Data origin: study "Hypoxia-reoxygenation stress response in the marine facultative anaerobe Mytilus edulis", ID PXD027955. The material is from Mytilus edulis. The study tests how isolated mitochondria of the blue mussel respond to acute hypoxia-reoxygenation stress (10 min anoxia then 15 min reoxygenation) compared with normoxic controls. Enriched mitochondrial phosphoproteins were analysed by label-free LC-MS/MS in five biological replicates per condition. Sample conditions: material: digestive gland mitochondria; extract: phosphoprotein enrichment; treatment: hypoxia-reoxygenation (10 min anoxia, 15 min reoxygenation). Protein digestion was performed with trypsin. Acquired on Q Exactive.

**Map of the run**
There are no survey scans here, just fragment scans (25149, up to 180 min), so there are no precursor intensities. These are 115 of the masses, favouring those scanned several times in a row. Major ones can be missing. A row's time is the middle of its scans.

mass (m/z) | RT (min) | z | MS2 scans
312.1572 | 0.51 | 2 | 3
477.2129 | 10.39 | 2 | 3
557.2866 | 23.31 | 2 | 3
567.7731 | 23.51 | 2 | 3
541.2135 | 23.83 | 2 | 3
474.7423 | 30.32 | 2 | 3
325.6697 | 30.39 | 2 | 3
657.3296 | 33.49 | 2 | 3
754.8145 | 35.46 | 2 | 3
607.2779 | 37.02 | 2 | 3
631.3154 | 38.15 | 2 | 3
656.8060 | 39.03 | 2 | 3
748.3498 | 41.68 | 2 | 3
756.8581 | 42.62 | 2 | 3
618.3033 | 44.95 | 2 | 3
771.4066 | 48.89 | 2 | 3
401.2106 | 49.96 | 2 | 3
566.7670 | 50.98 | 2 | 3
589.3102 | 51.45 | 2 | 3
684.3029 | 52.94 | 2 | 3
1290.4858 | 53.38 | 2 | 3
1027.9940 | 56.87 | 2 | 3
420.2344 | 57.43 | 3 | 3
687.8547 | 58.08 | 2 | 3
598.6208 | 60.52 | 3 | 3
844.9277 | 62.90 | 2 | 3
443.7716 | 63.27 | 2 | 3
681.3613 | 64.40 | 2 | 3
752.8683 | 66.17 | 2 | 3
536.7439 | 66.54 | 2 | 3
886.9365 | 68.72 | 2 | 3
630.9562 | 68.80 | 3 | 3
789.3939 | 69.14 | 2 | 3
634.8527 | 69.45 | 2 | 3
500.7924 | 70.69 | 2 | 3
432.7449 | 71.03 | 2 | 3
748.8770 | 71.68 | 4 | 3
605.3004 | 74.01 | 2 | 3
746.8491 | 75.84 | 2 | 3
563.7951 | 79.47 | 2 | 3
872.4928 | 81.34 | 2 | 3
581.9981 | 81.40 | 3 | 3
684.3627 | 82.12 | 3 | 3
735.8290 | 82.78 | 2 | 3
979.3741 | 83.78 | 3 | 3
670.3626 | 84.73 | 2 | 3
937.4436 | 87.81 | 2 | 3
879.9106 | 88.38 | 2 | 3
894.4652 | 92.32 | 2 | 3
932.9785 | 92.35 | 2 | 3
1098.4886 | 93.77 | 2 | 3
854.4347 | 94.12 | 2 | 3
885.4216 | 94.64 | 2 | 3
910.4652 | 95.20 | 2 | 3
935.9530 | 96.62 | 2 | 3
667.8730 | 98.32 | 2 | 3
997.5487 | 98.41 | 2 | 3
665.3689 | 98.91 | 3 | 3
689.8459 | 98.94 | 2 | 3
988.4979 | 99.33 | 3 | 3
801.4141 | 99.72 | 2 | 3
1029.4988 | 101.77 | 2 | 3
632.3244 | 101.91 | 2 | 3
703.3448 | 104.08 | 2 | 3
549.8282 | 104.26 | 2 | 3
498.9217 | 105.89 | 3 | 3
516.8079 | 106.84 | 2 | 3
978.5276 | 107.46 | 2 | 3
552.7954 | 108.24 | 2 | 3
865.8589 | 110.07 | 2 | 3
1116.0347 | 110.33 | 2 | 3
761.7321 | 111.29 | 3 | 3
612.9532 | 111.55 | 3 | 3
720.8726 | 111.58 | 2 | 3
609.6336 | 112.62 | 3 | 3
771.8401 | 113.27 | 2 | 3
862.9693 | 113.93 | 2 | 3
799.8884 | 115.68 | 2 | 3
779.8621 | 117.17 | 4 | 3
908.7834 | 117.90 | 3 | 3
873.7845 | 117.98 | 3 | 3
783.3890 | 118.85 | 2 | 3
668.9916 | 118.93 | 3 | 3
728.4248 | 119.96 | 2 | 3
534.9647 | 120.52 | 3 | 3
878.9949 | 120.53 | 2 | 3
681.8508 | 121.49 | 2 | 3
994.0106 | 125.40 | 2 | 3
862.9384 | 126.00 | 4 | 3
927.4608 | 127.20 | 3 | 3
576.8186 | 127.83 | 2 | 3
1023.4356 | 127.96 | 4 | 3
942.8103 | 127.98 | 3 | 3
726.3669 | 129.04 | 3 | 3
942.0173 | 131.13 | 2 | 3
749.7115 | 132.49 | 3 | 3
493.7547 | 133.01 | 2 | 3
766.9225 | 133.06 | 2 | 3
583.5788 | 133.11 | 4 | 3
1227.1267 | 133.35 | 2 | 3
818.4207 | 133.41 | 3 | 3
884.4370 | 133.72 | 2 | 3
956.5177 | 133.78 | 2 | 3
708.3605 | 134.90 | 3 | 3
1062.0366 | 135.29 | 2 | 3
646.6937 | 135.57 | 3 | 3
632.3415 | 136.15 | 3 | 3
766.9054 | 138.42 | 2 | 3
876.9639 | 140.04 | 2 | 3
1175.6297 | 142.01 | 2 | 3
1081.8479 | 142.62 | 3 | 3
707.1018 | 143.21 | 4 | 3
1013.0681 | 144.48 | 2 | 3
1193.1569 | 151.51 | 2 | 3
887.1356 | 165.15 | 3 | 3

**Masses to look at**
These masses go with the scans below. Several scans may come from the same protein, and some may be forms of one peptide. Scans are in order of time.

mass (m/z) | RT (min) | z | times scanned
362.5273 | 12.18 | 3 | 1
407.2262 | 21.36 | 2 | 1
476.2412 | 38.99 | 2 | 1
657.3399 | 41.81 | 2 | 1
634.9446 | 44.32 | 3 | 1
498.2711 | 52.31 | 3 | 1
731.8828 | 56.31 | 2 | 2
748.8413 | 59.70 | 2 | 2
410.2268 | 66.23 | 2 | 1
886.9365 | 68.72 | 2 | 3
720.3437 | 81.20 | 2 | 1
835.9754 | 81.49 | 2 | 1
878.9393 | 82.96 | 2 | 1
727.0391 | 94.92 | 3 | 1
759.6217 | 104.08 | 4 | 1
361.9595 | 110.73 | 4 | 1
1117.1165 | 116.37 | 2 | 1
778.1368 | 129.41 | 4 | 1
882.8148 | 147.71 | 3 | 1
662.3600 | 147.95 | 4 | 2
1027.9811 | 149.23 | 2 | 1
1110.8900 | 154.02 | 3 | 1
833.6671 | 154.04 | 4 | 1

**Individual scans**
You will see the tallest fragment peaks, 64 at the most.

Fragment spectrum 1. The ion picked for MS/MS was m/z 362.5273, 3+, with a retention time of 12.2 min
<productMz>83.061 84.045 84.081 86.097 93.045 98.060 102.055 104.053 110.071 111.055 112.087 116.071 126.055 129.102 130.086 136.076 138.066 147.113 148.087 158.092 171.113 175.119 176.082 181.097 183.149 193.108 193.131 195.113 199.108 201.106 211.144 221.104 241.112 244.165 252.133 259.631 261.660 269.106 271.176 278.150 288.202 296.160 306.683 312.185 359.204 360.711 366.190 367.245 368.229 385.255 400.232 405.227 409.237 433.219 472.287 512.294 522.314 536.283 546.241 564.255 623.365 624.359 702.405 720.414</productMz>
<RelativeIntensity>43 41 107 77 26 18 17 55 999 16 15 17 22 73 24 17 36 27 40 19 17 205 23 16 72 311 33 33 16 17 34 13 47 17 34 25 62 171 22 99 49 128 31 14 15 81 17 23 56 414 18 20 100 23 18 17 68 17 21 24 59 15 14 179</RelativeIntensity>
Peak identities: {"y1": 175.119, "y2": 288.202, "y3": 385.255, "y3++": 193.131, "y4": 522.314, "y4++": 261.660, "y5": 623.365, "y5++": 312.185, "y6": 720.414, "y6++": 360.711, "y7++": 409.237, "b2": 269.106, "b5": 564.255, "y1-NH3": 158.092, "y2-NH3": 271.176, "y3-H2O": 367.245, "y3-NH3": 368.229, "y6-H2O": 702.405, "y7-H2O++": 400.232, "a2": 241.112, "internal PT-CO": 171.113, "internal PT-H2O": 181.097, "internal PI-CO": 183.149, "internal PP": 195.113, "internal PT": 199.108, "internal PI": 211.144, "internal PPT-H2O": 278.150, "internal PPT": 296.160, "internal PPTH": 433.219, "imm. L/I": 86.097, "imm. M": 104.053, "imm. H": 110.071, "imm. R-NH3": 112.087}
Assignment: HMPPTHPIR
Confidence: 99%
Also possible: -

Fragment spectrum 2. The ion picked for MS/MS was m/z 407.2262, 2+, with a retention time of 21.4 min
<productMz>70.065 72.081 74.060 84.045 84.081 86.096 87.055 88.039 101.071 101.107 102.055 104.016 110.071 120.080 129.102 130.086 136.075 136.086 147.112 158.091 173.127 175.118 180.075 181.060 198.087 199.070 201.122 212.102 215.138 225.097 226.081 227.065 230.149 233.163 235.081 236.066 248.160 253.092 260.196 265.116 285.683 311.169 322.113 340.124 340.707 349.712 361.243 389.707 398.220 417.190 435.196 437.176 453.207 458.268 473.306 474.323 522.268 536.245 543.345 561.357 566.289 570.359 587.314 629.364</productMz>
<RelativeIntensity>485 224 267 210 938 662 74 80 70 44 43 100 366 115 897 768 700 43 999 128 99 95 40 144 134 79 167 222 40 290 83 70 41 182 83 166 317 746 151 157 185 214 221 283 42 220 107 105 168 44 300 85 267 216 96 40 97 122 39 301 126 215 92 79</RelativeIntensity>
Peak identities: {"y1": 147.112, "y2": 248.160, "y3": 361.243, "y4": 474.323, "y5": 561.357, "y6++": 349.712, "b2": 253.092, "b3": 340.124, "b4": 453.207, "b5": 566.289, "y1-H2O": 129.102, "y1-NH3": 130.086, "y2-H2O": 230.149, "y5-H2O": 543.345, "y6-H2O++": 340.707, "b2-H2O": 235.081, "b3-H2O": 322.113, "b4-H2O": 435.196, "a1": 88.039, "a2": 225.097, "prec-H2O++": 398.220, "internal SL-CO": 173.127, "internal SL": 201.122, "internal LT": 215.138, "imm. T": 74.060, "imm. K-NH3": 84.081, "imm. L/I": 86.096, "imm. K": 101.107, "imm. H": 110.071}
Assignment: DHSLLTK
Confidence: 99%
Also possible: -

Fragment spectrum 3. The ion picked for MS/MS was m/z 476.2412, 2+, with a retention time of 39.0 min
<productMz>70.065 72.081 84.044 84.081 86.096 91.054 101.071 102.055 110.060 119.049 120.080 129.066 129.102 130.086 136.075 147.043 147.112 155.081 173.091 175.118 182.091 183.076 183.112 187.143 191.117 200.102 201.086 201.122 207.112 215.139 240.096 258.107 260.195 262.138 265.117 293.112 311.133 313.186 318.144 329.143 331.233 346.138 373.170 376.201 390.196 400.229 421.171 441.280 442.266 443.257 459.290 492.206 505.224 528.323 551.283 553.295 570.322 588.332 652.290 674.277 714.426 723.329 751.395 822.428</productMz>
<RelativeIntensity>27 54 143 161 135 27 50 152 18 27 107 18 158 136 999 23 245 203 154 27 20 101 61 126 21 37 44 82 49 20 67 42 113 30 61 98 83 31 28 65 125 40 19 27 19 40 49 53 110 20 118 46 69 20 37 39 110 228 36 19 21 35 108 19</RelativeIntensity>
Peak identities: {"y1": 147.112, "y2": 260.195, "y3": 331.233, "y4": 459.290, "y5": 588.332, "y6": 751.395, "y6++": 376.201, "y7": 822.428, "b2": 201.086, "y1-H2O": 129.102, "y1-NH3": 130.086, "y4-H2O": 441.280, "y4-NH3": 442.266, "y5-H2O": 570.322, "b2-H2O": 183.076, "b3-H2O": 346.138, "b6-H2O": 674.277, "a1": 102.055, "a2": 173.091, "internal QA": 200.102, "internal EQ-H2O": 240.096, "internal EQ": 258.107, "internal YE-CO": 265.117, "internal YE": 293.112, "internal EQA-H2O": 311.133, "internal QAL": 313.186, "internal EQA": 329.143, "internal YEQ": 421.171, "internal AYEQ": 492.206, "imm. E-H2O": 84.044, "imm. K-NH3": 84.081, "imm. L/I": 86.096, "imm. Q": 101.071, "imm. Y": 136.075}
Assignment: EAYEQALK
Confidence: 99%
Also possible: -

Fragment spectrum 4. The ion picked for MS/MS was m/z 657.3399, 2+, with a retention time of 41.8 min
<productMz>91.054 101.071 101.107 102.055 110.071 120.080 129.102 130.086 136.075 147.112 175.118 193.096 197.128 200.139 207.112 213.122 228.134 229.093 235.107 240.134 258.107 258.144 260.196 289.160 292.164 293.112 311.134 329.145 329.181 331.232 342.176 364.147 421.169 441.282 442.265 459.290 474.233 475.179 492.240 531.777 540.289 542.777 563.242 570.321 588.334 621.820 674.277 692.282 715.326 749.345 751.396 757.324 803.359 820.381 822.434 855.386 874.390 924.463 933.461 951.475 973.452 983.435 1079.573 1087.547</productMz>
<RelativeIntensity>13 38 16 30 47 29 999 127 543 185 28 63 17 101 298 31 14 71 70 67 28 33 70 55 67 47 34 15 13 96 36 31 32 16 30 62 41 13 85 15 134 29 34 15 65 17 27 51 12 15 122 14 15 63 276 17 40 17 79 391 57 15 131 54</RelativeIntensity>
Against scan 3, this peptide measures about 362.20 Da heavier. Recurring here: scan 3's y1, y2, y3, y4, y5, y6 and y7.
Peak identities: {"y1": 147.112, "y2": 260.196, "y3": 331.232, "y4": 459.290, "y5": 588.334, "y6": 751.396, "y7": 822.434, "y8": 951.475, "y9": 1079.573, "y9++": 540.289, "y10++": 621.820, "b2": 235.107, "b4": 492.240, "b7": 855.386, "b8": 983.435, "y1-H2O": 129.102, "y1-NH3": 130.086, "y4-H2O": 441.282, "y4-NH3": 442.265, "y5-H2O": 570.321, "y8-H2O": 933.461, "y9-NH3++": 531.777, "b4-H2O": 474.233, "a2": 207.112, "internal KE-H2O": 240.134, "internal EQ": 258.107, "internal KE": 258.144, "internal YK": 292.164, "internal YE": 293.112, "internal EQA-H2O": 311.134, "internal EQA": 329.145, "internal KEA": 329.181, "internal EAY": 364.147, "internal YEQ": 421.169, "imm. Q": 101.071, "imm. K": 101.107, "imm. E": 102.055, "imm. Y": 136.075}
Assignment: AYKEAYEQALK
Confidence: 99%
Also possible: -

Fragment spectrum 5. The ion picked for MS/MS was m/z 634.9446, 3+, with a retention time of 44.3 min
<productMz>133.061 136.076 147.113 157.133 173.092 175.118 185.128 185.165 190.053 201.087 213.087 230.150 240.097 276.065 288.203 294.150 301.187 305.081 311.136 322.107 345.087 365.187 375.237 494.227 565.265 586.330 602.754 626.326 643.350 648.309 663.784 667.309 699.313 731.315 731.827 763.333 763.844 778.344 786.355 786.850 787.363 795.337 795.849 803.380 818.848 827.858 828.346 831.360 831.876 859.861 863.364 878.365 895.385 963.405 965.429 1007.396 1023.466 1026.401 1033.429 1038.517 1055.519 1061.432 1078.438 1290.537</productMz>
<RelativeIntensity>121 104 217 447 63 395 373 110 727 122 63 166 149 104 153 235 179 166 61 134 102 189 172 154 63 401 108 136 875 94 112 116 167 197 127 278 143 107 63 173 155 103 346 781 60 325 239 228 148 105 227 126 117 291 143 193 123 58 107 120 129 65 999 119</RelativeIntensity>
Peak identities: {"y1": 147.113, "y2": 294.150, "y3": 365.187, "y4": 494.227, "y5": 565.265, "y12++": 731.315, "y13++": 795.337, "y14++": 859.861, "y15++": 895.385, "b2": 185.128, "y2-CH4SO": 230.150, "y3-CH4SO": 301.187, "y6-CH4SO": 648.309, "y7-CH4SO": 763.333, "y8-CH4SO": 878.365, "y14-CH4SO++": 827.858, "a2": 157.133, "imm. Y": 136.076}
Assignment: LAEQAERYDDM[Oxidation]AEAM[Oxidation]K
Confidence: 99%
Also possible: -

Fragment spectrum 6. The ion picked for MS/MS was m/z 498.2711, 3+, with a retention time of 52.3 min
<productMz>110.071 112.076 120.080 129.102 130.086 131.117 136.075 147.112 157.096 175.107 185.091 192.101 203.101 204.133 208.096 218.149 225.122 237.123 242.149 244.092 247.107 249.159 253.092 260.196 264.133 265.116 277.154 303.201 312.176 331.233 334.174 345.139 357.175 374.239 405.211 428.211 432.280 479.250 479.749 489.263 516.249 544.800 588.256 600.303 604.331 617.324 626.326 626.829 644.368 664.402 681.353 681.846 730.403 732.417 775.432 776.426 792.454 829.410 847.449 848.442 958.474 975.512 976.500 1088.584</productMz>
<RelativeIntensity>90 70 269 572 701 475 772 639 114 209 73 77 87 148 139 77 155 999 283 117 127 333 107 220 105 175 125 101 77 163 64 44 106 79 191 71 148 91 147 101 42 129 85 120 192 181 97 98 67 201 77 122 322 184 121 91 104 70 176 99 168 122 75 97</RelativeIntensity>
Peak identities: {"y1": 147.112, "y2": 260.196, "y3": 331.233, "y4": 432.280, "y6": 604.331, "y7": 732.417, "y8": 847.449, "y9": 975.512, "y10": 1088.584, "y10++": 544.800, "y11++": 626.326, "b2": 242.149, "b3": 405.211, "y1-H2O": 129.102, "y1-NH3": 130.086, "y9-NH3": 958.474, "y9-H2O++": 479.250, "y9-NH3++": 479.749, "y11-H2O++": 617.324, "y12-H2O++": 681.353, "y12-NH3++": 681.846, "b2-NH3": 225.122, "internal QD": 244.092, "internal YL-CO": 249.159, "internal YL": 277.154, "internal GDTA": 345.139, "internal LQD": 357.175, "imm. Y": 136.075, "y11++ M+1": 626.829}
Assignment: LQYLQDKGDTAIK
Confidence: 99%
Also possible: -

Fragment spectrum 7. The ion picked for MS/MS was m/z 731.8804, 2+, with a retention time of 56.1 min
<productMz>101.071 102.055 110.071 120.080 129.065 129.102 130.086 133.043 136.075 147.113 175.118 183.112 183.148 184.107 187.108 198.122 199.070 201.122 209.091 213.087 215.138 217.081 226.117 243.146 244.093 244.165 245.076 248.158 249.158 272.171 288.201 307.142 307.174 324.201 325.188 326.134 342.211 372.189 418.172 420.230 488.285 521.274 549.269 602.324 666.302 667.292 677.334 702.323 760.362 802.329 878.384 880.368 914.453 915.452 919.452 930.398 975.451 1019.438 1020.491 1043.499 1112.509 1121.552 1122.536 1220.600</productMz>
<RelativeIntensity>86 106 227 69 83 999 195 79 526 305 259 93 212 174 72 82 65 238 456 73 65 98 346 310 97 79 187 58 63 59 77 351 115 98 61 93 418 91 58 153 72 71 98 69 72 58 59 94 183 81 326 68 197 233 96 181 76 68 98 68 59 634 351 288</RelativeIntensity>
Peak identities: {"y1": 147.113, "y2": 307.142, "y3": 420.230, "y4": 549.269, "y5": 677.334, "y7": 919.452, "y8": 1020.491, "y9": 1121.552, "y10": 1220.600, "b2": 243.146, "b3": 342.211, "y1-H2O": 129.102, "y1-NH3": 130.086, "b2-NH3": 226.117, "b3-H2O": 324.201, "b3-NH3": 325.188, "imm. Q": 101.071, "imm. E": 102.055, "imm. C(cam)": 133.043}
Assignment: NKVTTELQEIC[Carbamidomethyl]K
Confidence: 99%
Also possible: -

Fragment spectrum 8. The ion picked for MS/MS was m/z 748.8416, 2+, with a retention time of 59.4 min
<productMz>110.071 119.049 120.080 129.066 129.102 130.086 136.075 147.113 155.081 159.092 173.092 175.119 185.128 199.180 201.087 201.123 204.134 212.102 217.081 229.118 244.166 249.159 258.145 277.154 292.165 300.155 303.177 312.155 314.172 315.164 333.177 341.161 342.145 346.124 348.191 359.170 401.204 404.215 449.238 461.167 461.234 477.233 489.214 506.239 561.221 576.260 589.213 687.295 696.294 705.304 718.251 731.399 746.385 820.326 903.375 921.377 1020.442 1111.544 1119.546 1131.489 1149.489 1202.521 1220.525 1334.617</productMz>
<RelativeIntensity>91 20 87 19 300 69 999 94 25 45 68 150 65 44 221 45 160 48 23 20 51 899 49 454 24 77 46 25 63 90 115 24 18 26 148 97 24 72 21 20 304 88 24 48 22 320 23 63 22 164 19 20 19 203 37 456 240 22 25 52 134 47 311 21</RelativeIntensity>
Peak identities: {"y1": 147.113, "y2": 204.134, "y3": 333.177, "y4": 404.215, "y5": 461.234, "y6": 576.260, "y7": 705.304, "y8": 820.326, "y9": 921.377, "y10": 1020.442, "y11": 1149.489, "y12": 1220.525, "b2": 277.154, "b3": 348.191, "b4": 477.233, "y1-H2O": 129.102, "y1-NH3": 130.086, "y3-H2O": 315.164, "y7-H2O": 687.295, "y9-H2O": 903.375, "y12-H2O": 1202.521, "a2": 249.159, "a4": 449.238, "internal GA": 129.066, "internal AE-CO": 173.092, "internal LA": 185.128, "internal AE": 201.087, "internal VT": 201.123, "internal TD": 217.081, "internal EV": 229.118, "internal AEV": 300.155, "internal LAE": 314.172, "internal TDE": 346.124, "internal AEVT": 401.204, "imm. Y": 136.075}
Assignment: YLAEVTDEDGAEGK
Confidence: 99%
Also possible: -

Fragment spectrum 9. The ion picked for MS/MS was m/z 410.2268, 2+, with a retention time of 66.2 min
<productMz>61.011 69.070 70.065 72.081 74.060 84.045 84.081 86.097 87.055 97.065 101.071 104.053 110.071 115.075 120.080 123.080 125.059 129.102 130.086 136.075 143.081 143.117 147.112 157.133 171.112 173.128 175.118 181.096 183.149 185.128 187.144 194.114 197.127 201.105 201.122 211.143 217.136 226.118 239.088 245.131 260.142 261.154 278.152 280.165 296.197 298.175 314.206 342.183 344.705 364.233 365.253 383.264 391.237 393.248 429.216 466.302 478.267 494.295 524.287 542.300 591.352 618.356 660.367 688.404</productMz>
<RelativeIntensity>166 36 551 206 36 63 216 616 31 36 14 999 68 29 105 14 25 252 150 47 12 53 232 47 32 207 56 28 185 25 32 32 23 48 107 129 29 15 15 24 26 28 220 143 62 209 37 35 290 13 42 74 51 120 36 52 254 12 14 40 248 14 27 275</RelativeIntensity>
Peak identities: {"y1": 147.112, "y2": 278.152, "y3": 391.237, "y4": 478.267, "y5": 591.352, "y6": 688.404, "y6++": 344.705, "b3": 342.183, "b4": 429.216, "b5": 542.300, "y1-H2O": 129.102, "y1-NH3": 130.086, "y2-H2O": 260.142, "b5-H2O": 524.287, "a2": 201.105, "internal LS-CO": 173.128, "internal PL-CO": 183.149, "internal LS": 201.122, "internal PL": 211.143, "internal IM-CO": 217.136, "internal IM": 245.131, "internal PLS-H2O": 280.165, "internal LSI-H2O": 296.197, "internal PLS": 298.175, "internal LSI": 314.206, "imm. P": 70.065, "imm. K-NH3": 84.081, "imm. L/I": 86.097, "imm. M": 104.053}
Assignment: MPLSIMK
Confidence: 99%
Also possible: -

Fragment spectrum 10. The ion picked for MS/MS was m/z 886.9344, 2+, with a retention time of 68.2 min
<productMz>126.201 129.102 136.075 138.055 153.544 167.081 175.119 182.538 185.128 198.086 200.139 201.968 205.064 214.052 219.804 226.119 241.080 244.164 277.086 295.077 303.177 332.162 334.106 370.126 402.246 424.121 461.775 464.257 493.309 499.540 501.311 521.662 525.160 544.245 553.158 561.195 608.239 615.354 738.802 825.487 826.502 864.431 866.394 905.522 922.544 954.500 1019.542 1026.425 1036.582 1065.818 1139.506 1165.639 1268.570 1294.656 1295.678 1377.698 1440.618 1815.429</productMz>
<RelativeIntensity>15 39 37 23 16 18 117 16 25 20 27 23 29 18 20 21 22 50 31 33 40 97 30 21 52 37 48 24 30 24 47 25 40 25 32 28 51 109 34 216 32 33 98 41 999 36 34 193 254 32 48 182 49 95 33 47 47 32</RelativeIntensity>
Peak identities: {"y1": 175.119, "y2": 303.177, "y3": 402.246, "y4": 501.311, "y5": 615.354, "y7": 825.487, "y8": 922.544, "y8++": 461.775, "y9": 1036.582, "y10": 1165.639, "y11": 1294.656, "b2": 185.128, "b3": 332.162, "b5": 608.239, "y8-NH3": 905.522, "y12-CH4SO": 1377.698, "internal M[Oxidation]E": 277.086, "internal M[Oxidation]M[Oxidation]": 295.077, "internal M[Oxidation]M[Oxidation]E": 424.121, "internal M[Oxidation]M[Oxidation]EE": 553.158}
Assignment: ALM[Oxidation]M[Oxidation]EENPPLNVVQR
Confidence: 99%
Also possible: -

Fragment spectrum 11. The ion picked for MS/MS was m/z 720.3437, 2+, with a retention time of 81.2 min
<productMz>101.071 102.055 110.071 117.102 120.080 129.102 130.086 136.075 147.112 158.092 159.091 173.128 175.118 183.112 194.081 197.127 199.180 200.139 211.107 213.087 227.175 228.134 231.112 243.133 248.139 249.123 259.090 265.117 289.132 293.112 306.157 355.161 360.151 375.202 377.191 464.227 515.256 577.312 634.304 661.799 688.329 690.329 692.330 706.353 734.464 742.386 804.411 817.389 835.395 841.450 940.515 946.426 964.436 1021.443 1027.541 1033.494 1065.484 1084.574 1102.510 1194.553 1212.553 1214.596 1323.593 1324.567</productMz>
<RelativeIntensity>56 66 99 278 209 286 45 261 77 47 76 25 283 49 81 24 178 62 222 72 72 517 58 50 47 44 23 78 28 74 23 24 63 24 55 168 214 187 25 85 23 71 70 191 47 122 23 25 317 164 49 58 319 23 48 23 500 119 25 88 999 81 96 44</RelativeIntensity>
Peak identities: {"y1": 175.118, "y2": 306.157, "y3": 377.191, "y4": 464.227, "y5": 577.312, "y6": 706.353, "y7": 835.395, "y8": 964.436, "y9": 1065.484, "y10": 1212.553, "b2": 228.134, "b3": 375.202, "y1-NH3": 158.092, "y2-NH3": 289.132, "y7-H2O": 817.389, "y8-H2O": 946.426, "y10-H2O": 1194.553, "y11-NH3": 1323.593, "y11-H2O++": 661.799, "b2-NH3": 211.107, "a2": 200.139, "internal FT-H2O": 231.112, "internal EI": 243.133, "internal FT": 249.123, "internal EE": 259.090, "imm. Q": 101.071, "imm. E": 102.055, "imm. F": 120.080}
Assignment: VQFTEEEISAMR
Confidence: 99%
Also possible: -

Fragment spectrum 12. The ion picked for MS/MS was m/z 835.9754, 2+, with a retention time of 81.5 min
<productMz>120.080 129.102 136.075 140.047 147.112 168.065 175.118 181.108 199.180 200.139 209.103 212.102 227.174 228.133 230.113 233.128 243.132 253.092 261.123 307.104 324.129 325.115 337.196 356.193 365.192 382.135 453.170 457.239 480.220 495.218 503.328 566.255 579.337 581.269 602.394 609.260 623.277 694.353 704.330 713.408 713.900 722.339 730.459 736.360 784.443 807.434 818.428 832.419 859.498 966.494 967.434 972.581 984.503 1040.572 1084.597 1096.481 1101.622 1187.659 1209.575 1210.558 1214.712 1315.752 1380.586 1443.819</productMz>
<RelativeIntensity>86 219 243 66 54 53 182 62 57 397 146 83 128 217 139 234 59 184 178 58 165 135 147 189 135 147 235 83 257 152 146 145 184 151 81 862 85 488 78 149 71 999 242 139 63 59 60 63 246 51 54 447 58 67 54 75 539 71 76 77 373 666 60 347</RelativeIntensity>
Peak identities: {"y1": 147.112, "y4": 503.328, "y5": 602.394, "y6": 730.459, "y7": 859.498, "y8": 972.581, "y9": 1101.622, "y10": 1214.712, "y11": 1315.752, "y12": 1443.819, "b2": 228.133, "b3": 356.193, "b4": 457.239, "y1-H2O": 129.102, "y9-NH3": 1084.597, "y12-H2O++": 713.408, "y12-NH3++": 713.900, "a2": 200.139}
Assignment: NLQTLELEQVVTRK
Confidence: 99%
Also possible: -

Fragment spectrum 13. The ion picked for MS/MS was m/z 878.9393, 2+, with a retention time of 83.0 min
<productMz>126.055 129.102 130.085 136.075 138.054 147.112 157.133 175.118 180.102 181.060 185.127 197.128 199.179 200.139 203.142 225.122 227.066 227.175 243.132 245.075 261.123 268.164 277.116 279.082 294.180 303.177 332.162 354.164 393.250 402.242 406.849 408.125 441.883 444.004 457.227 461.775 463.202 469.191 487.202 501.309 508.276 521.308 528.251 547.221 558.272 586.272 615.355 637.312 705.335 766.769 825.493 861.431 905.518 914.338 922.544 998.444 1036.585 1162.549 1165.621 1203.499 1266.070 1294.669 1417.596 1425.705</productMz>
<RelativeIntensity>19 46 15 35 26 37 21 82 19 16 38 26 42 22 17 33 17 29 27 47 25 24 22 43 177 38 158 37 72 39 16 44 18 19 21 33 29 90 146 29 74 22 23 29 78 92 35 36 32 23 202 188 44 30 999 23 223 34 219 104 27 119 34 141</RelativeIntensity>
Compared with scan 10, this peptide measures about 15.99 Da lighter. The peaks in common include that scan's y4, y5, y7, y8, y8++, y9, y10 and y11.
Peak identities: {"y1": 175.118, "y2": 303.177, "y3": 402.242, "y4": 501.309, "y5": 615.355, "y7": 825.493, "y8": 922.544, "y8++": 461.775, "y9": 1036.585, "y10": 1165.621, "y11": 1294.669, "y12": 1425.705, "b2": 185.127, "b3": 332.162, "b4": 463.202, "y8-NH3": 905.518, "b3-CH4SO": 268.164, "a2": 157.133, "internal LM[Oxidation]": 261.123, "internal M[Oxidation]M": 279.082, "internal M[Oxidation]ME": 408.125, "internal PPLNV": 521.308}
Assignment: ALM[Oxidation]MEENPPLNVVQR
Confidence: 99%
Also possible: -

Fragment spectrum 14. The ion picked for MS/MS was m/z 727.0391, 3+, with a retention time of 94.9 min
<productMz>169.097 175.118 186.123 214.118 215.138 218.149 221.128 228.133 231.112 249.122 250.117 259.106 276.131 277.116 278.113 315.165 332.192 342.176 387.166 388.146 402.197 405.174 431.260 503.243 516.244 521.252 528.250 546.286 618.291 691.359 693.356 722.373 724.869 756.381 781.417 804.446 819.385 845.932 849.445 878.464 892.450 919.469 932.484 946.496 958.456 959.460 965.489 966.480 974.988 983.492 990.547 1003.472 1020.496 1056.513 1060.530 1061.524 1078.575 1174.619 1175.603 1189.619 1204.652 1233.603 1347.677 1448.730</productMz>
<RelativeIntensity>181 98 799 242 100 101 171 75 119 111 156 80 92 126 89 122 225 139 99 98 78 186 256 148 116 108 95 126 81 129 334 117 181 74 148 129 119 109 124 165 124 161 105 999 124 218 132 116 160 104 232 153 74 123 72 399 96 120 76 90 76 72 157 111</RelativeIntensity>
Peak identities: {"y2": 218.149, "y3": 332.192, "y4": 431.260, "y5": 546.286, "y6": 693.356, "y8": 849.445, "y9": 946.496, "y10": 1061.524, "y11": 1189.619, "y13": 1347.677, "y14": 1448.730, "y14++": 724.869, "y15++": 781.417, "y16++": 845.932, "y17++": 919.469, "y18++": 983.492, "b2": 214.118, "b3": 342.176, "b5": 618.291, "b11": 1233.603, "y3-NH3": 315.165, "y18-NH3++": 974.988, "a2": 186.123, "internal IT": 215.138, "internal VQ": 228.133, "internal FE-CO": 249.122, "internal FE-H2O": 259.106, "internal QF": 276.131, "internal FE": 277.116, "internal QFE-H2O": 387.166, "internal GTKD": 402.197, "internal QFE": 405.174, "internal PGVFD": 516.244}
Assignment: NVQFEITGTKDPGVFDVNAK
Confidence: 99%
Also possible: -

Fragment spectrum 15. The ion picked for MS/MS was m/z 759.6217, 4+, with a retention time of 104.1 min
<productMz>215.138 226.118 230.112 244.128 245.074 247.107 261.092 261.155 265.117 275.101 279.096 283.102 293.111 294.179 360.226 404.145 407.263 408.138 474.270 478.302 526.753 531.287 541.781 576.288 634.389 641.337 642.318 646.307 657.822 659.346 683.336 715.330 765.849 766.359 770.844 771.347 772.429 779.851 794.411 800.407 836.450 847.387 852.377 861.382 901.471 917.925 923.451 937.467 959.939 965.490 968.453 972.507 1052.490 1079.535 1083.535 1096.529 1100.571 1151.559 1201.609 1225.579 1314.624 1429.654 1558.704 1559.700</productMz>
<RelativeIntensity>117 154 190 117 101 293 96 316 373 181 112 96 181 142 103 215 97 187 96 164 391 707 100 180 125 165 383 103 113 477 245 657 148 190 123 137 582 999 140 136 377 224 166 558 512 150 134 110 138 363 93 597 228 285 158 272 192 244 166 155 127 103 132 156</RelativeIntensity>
Peak identities: {"y2": 261.155, "y3": 360.226, "y4": 474.270, "y5": 531.287, "y6": 659.346, "y7": 772.429, "y8": 901.471, "y9": 972.507, "y10": 1100.571, "y11": 1201.609, "b7": 800.407, "b8": 937.467, "b9": 1052.490, "b9++": 526.753, "b10": 1151.559, "b10++": 576.288, "b11": 1314.624, "b11++": 657.822, "b12": 1429.654, "b12++": 715.330, "b13": 1558.704, "b13++": 779.851, "b14++": 861.382, "b15++": 917.925, "b16++": 968.453, "y2-NH3": 244.128, "y6-NH3": 642.318, "y10-NH3": 1083.535, "y10-H2O++": 541.781, "b13-H2O++": 770.844, "b13-NH3++": 771.347, "b14-H2O++": 852.377, "b16-NH3++": 959.939, "internal LT": 215.138, "internal TQ": 230.112, "internal DE": 245.074, "internal EY-CO": 265.117, "internal EY-H2O": 275.101, "internal YD": 279.096, "internal EY": 293.111, "internal YDE": 408.138, "b13 M+1": 1559.700}
Assignment: SLDKNLEHDVYDEYLTQAEIQGNVNK
Confidence: 99%
Also possible: -

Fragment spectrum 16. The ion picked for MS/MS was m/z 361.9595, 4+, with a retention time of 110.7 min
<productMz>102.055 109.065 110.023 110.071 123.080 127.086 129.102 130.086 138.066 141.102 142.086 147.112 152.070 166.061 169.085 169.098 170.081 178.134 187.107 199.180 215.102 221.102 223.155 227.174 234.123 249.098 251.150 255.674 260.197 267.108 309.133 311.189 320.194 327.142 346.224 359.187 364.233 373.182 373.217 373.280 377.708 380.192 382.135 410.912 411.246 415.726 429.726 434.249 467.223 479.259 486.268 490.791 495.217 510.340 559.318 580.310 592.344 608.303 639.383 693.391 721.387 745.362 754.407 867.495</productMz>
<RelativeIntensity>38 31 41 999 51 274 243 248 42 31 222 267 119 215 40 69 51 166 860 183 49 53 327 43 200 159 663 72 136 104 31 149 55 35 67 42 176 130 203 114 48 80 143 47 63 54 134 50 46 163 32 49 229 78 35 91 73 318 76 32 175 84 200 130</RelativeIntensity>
Peak identities: {"y1": 147.112, "y2": 260.197, "y3": 373.280, "y4": 510.340, "y4++": 255.674, "y5": 639.383, "y5++": 320.194, "y6": 754.407, "y6++": 377.708, "y7": 867.495, "y7++": 434.249, "y8++": 490.791, "y9++": 559.318, "y9+++": 373.217, "y10+++": 410.912, "b2": 215.102, "y1-H2O": 129.102, "y1-NH3": 130.086, "y5-H2O++": 311.189, "a2": 187.107, "internal LL-CO": 199.180, "internal LH-CO": 223.155, "internal LL": 227.174, "internal EH-H2O": 249.098, "internal LH": 251.150, "internal EH": 267.108, "internal LHL": 364.233, "internal EHL": 380.192, "internal DEH": 382.135, "internal HLLD": 479.259, "internal LDEH": 495.217, "imm. E": 102.055, "imm. H": 110.071, "y10+++ M+1": 411.246}
Assignment: DVLHLLDEHLLK
Confidence: 99%
Also possible: -

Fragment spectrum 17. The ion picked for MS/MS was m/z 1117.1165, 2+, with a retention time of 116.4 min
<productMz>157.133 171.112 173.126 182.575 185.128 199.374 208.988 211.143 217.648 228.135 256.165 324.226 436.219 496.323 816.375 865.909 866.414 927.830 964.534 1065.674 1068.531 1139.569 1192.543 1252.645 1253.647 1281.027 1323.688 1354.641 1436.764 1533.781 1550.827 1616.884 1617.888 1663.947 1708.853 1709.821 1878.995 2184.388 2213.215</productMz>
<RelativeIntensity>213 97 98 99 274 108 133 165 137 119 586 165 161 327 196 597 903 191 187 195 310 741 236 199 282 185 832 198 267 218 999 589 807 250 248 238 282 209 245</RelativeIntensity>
Peak identities: {"y4": 496.323, "y9": 1068.531, "y10": 1139.569, "y11": 1252.645, "y12": 1323.688, "y13": 1436.764, "y14": 1550.827, "y17": 1878.995, "b2": 185.128, "b3": 256.165, "y14-NH3": 1533.781, "a2": 157.133, "internal AV": 171.112, "internal NI": 228.135, "y11 M+1": 1253.647}
Assignment: ALAVTNINLAIANDEVDHLVK
Confidence: 99%
Also possible: -

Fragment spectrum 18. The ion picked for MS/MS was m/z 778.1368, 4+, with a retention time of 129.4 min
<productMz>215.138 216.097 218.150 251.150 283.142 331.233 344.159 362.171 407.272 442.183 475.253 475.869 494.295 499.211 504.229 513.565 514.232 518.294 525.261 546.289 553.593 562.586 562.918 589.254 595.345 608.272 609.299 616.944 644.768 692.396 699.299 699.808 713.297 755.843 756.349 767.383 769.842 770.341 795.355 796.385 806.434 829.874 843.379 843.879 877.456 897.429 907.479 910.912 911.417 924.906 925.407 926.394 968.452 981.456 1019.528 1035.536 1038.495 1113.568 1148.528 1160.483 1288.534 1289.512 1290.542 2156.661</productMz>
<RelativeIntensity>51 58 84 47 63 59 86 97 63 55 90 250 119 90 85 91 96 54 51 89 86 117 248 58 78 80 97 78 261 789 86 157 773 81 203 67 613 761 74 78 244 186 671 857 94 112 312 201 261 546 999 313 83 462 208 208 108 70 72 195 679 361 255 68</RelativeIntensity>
Peak identities: {"y2": 218.150, "y3": 331.233, "y4": 494.295, "y5": 595.345, "y6": 692.396, "y7": 806.434, "y8": 907.479, "y9": 1035.536, "b8++": 499.211, "b9": 1160.483, "b10": 1288.534, "b10++": 644.768, "b11++": 713.297, "b11+++": 475.869, "b12++": 769.842, "b12+++": 513.565, "b13++": 843.379, "b13+++": 562.586, "b14++": 924.906, "b14+++": 616.944, "b15++": 981.456, "internal TN": 216.097, "internal HL": 251.150, "internal PTY-H2O": 344.159, "internal PTY": 362.171, "internal PTYL": 475.253, "internal YLLQ": 518.294, "internal PTYLA": 546.289, "b12++ M+1": 770.341, "b13++ M+1": 843.879, "b14++ M+1": 925.407}
Assignment: DC[Carbamidomethyl]HDRLEAYQHLFYLLQTNPTYLAK
Confidence: 99%
Also possible: -

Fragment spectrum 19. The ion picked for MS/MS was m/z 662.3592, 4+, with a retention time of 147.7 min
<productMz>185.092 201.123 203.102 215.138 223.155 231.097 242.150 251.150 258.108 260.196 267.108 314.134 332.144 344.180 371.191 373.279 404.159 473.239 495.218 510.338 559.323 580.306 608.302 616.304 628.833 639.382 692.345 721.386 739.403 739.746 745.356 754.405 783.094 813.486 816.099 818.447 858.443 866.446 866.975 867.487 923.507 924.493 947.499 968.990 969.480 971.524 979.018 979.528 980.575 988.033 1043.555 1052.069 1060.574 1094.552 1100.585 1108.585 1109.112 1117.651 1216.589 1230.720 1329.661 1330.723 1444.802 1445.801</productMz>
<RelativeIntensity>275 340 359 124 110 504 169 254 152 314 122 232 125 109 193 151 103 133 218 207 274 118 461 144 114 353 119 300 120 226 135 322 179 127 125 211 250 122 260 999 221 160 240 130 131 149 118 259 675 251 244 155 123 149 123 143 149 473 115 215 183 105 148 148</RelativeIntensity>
Relative to scan 16, this peptide measures about 1201.60 Da heavier. Recurring here: that scan's y2, y3, y4, y5, y6, y7 and y9++.
Peak identities: {"y2": 260.196, "y3": 373.279, "y4": 510.338, "y5": 639.382, "y6": 754.405, "y7": 867.487, "y8": 980.575, "y9": 1117.651, "y9++": 559.323, "y10": 1230.720, "y12": 1444.802, "y14++": 866.975, "y15++": 923.507, "y16++": 988.033, "y17++": 1052.069, "y18+++": 739.403, "y20+++": 816.099, "b2": 201.123, "y16-H2O++": 979.018, "y16-NH3++": 979.528, "y17-NH3++": 1043.555, "internal TT-H2O": 185.092, "internal TT": 203.102, "internal LH-CO": 223.155, "internal TE": 231.097, "internal LQ": 242.150, "internal LH": 251.150, "internal QE": 258.108, "internal EH": 267.108, "internal TTE-H2O": 314.134, "internal TTE": 332.144, "internal TEL": 344.180, "internal ELQ": 371.191, "internal C[Carbamidomethyl]KD": 404.159, "internal LDEH": 495.218, "y12 M+1": 1445.801}
Assignment: VTTELQEIC[Carbamidomethyl]KDVLHLLDEHLLK
Confidence: 99%
Also possible: -

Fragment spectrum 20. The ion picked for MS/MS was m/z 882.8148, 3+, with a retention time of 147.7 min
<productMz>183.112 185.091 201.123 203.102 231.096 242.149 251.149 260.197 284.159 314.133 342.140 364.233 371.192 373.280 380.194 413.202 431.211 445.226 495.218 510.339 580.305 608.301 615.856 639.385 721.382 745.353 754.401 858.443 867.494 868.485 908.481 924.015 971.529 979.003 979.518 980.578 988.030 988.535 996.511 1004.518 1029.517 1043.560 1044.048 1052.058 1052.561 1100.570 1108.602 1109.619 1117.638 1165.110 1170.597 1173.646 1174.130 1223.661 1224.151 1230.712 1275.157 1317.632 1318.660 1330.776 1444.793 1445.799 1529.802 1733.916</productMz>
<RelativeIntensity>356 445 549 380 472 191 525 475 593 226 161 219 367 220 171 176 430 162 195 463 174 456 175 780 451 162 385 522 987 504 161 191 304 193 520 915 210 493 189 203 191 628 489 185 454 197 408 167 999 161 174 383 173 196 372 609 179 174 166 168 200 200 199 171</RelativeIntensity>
The same neutral mass as scan 19, in a different charge state and at about the same time. The peaks in common include scan 19's y6, y7, y8, y9, y10, y12, y16++ and y17++.
Peak identities: {"y2": 260.197, "y3": 373.280, "y4": 510.339, "y5": 639.385, "y6": 754.401, "y7": 867.494, "y8": 980.578, "y9": 1117.638, "y10": 1230.712, "y10++": 615.856, "y12": 1444.793, "y16++": 988.030, "y17++": 1052.058, "y18++": 1108.602, "y20++": 1223.661, "b2": 201.123, "b4": 431.211, "b11": 1317.632, "b13": 1529.802, "b17++": 1004.518, "y16-NH3++": 979.518, "y17-NH3++": 1043.560, "b2-H2O": 183.112, "b3-H2O": 284.159, "b4-H2O": 413.202, "internal TT-H2O": 185.091, "internal TT": 203.102, "internal TE": 231.096, "internal LQ": 242.149, "internal LH": 251.149, "internal LHL": 364.233, "internal ELQ": 371.192, "internal EHL": 380.194, "internal TTEL": 445.226, "internal LDEH": 495.218, "y17++ M+1": 1052.561, "y12 M+1": 1445.799}
Assignment: VTTELQEIC[Carbamidomethyl]KDVLHLLDEHLLK
Confidence: 99%
Also possible: -

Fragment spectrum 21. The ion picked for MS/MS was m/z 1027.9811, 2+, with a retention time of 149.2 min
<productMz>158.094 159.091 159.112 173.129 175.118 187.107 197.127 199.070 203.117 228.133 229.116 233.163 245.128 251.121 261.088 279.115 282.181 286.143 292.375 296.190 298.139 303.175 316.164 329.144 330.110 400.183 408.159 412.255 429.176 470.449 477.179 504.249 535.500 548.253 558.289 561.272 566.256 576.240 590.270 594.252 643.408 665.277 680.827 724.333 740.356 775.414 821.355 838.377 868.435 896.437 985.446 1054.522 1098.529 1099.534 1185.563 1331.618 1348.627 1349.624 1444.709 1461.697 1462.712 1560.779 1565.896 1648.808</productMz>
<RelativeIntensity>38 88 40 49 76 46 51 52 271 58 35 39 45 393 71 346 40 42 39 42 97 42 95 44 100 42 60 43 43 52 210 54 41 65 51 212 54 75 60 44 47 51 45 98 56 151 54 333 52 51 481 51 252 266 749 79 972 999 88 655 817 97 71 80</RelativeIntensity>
Peak identities: {"y1": 175.118, "y2": 303.175, "y4": 504.249, "y5": 561.272, "y6": 724.333, "y7": 838.377, "y8": 985.446, "y9": 1098.529, "y10": 1185.563, "y11": 1348.627, "y12": 1461.697, "y13": 1560.779, "b2": 279.115, "b3": 408.159, "b5": 594.252, "b11": 1331.618, "y1-NH3": 158.094, "y7-NH3": 821.355, "b4-H2O": 477.179, "b5-H2O": 576.240, "a2": 251.121, "internal SV-CO": 159.112, "internal SV": 187.107, "internal ME": 261.088, "y9 M+1": 1099.534, "y11 M+1": 1349.624, "y12 M+1": 1462.712}
Assignment: FMESVIYSLFNYGSNQR
Confidence: 99%
Also possible: -

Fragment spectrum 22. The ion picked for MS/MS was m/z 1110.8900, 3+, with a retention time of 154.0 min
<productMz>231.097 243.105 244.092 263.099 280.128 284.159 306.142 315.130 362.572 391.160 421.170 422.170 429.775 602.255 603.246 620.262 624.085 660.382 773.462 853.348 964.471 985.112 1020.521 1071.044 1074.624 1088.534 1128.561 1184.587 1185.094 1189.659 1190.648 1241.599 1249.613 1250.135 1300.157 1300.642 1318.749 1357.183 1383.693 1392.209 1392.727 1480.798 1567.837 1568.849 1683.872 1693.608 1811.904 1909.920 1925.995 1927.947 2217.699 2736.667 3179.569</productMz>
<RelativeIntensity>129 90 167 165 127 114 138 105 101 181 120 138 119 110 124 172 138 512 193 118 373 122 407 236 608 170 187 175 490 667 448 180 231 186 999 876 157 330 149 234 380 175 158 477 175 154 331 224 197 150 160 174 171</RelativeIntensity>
Peak identities: {"y5": 660.382, "y6": 773.462, "y9": 1074.624, "y10": 1189.659, "y12": 1480.798, "y13": 1567.837, "y15": 1811.904, "y20++": 1184.587, "b3": 306.142, "b4": 421.170, "b6": 620.262, "b6-H2O": 602.255, "internal FDQ": 391.160}
Assignment: SAFDQAITELDTLNEDSYKDSTLIMQLLR
Confidence: 90%
Also possible: -

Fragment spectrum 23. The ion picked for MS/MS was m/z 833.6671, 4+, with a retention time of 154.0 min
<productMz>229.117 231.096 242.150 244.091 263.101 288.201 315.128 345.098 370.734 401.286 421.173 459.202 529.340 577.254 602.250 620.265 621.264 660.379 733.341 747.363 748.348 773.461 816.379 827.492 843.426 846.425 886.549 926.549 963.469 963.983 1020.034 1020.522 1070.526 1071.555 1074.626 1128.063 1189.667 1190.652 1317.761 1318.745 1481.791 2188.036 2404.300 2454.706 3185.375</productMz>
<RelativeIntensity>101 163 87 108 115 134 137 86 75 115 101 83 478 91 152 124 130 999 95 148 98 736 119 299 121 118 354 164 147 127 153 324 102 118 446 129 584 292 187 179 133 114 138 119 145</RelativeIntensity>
Peak identities: {"y2": 288.201, "y3": 401.286, "y4": 529.340, "y5": 660.379, "y6": 773.461, "y7": 886.549, "y9": 1074.626, "y10": 1189.667, "y11": 1317.761, "y16++": 963.469, "y17++": 1020.034, "y18++": 1070.526, "y19++": 1128.063, "b4": 421.173, "b6": 620.265, "b7": 733.341, "b6-H2O": 602.250, "b8-H2O": 816.379, "internal LD": 229.117, "internal TE": 231.096, "internal QL": 242.150, "internal DQ": 244.091, "internal FD": 263.101, "internal DQA": 315.128, "b6 M+1": 621.264}
Assignment: SAFDQAITELDTLNEDSYKDSTLIMQLLR selected as M+1
Confidence: 99%
Also possible: -

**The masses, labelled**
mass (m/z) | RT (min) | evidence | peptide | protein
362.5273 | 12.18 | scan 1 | HMPPTHPIR | YWHAB_Q_Z (A0A8S3PR18)
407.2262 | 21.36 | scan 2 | DHSLLTK | Ras GTPase-activating-like protein IQGAP1,Ras GTPase-activating-like protein IQGAP3,Ras GTPase-activating-like protein IQGAP2 (A0A8S3S8P5)
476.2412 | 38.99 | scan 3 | EAYEQALK | YWHAB_Q_Z (A0A8S3PR18)
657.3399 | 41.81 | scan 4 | AYKEAYEQALK | YWHAB_Q_Z (A0A8S3PR18)
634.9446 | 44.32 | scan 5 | LAEQAERYDDM[Oxidation]AEAM[Oxidation]K | YWHAB_Q_Z (A0A8S3PR18)
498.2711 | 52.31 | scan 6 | LQYLQDKGDTAIK | Ras GTPase-activating-like protein IQGAP1,Ras GTPase-activating-like protein IQGAP3,Ras GTPase-activating-like protein IQGAP2 (A0A8S3S8P5)
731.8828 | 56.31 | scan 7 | NKVTTELQEIC[Carbamidomethyl]K | YWHAB_Q_Z (A0A8S3PR18)
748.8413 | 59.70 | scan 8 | YLAEVTDEDGAEGK | YWHAB_Q_Z (A0A8S3PR18)
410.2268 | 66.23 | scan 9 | MPLSIMK | Ras GTPase-activating-like protein IQGAP1,Ras GTPase-activating-like protein IQGAP3,Ras GTPase-activating-like protein IQGAP2 (A0A8S3S8P5)
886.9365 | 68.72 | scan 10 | ALM[Oxidation]M[Oxidation]EENPPLNVVQR | Ras GTPase-activating-like protein IQGAP1,Ras GTPase-activating-like protein IQGAP3,Ras GTPase-activating-like protein IQGAP2 (A0A8S3S8P5)
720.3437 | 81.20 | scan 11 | VQFTEEEISAMR | Ras GTPase-activating-like protein IQGAP1,Ras GTPase-activating-like protein IQGAP3,Ras GTPase-activating-like protein IQGAP2 (A0A8S3S8P5)
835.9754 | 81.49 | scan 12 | NLQTLELEQVVTRK | Ras GTPase-activating-like protein IQGAP1,Ras GTPase-activating-like protein IQGAP3,Ras GTPase-activating-like protein IQGAP2 (A0A8S3S8P5)
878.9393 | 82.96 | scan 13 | ALM[Oxidation]MEENPPLNVVQR | Ras GTPase-activating-like protein IQGAP1,Ras GTPase-activating-like protein IQGAP3,Ras GTPase-activating-like protein IQGAP2 (A0A8S3S8P5)
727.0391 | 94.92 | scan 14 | NVQFEITGTKDPGVFDVNAK | Ras GTPase-activating-like protein IQGAP1,Ras GTPase-activating-like protein IQGAP3,Ras GTPase-activating-like protein IQGAP2 (A0A8S3S8P5)
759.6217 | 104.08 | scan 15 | SLDKNLEHDVYDEYLTQAEIQGNVNK | Ras GTPase-activating-like protein IQGAP1,Ras GTPase-activating-like protein IQGAP3,Ras GTPase-activating-like protein IQGAP2 (A0A8S3S8P5)
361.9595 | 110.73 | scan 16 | DVLHLLDEHLLK | YWHAB_Q_Z (A0A8S3PR18)
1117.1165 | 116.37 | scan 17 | ALAVTNINLAIANDEVDHLVK | Ras GTPase-activating-like protein IQGAP1,Ras GTPase-activating-like protein IQGAP3,Ras GTPase-activating-like protein IQGAP2 (A0A8S3S8P5)
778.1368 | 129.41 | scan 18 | DC[Carbamidomethyl]HDRLEAYQHLFYLLQTNPTYLAK | Ras GTPase-activating-like protein IQGAP1,Ras GTPase-activating-like protein IQGAP3,Ras GTPase-activating-like protein IQGAP2 (A0A8S3S8P5)
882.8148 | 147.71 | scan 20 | VTTELQEIC[Carbamidomethyl]KDVLHLLDEHLLK | YWHAB_Q_Z (A0A8S3PR18)
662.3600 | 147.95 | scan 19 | VTTELQEIC[Carbamidomethyl]KDVLHLLDEHLLK | YWHAB_Q_Z (A0A8S3PR18)
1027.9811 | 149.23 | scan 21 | FMESVIYSLFNYGSNQR | Ras GTPase-activating-like protein IQGAP1,Ras GTPase-activating-like protein IQGAP3,Ras GTPase-activating-like protein IQGAP2 (A0A8S3S8P5)
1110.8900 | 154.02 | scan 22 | SAFDQAITELDTLNEDSYKDSTLIMQLLR | YWHAB_Q_Z (A0A8S3PR18)
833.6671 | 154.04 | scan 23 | SAFDQAITELDTLNEDSYKDSTLIMQLLR selected as M+1 | YWHAB_Q_Z (A0A8S3PR18)

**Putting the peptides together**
- Scans 1, 3, 4, 5, 7, 8, 16, 19, 20, 22 and 23: 9 peptides of YWHAB_Q_Z (MEDL_691, A0A8S3PR18). These scans cover residues 19-34, 91-114, 140-153, 163-182 and 209-237 of its 260 residues.
- Scans 2, 6, 9, 10, 11, 12, 13, 14, 15, 17, 18 and 21: 11 peptides of Ras GTPase-activating-like protein IQGAP1,Ras GTPase-activating-like protein IQGAP3,Ras GTPase-activating-like protein IQGAP2 (MEDL_30399, A0A8S3S8P5). These scans cover residues 31-42, 153-178, 267-287, 507-513, 590-602, 648-662, 747-771, 784-800, 1221-1227, 1233-1246 and 1362-1381 of its 1441 residues.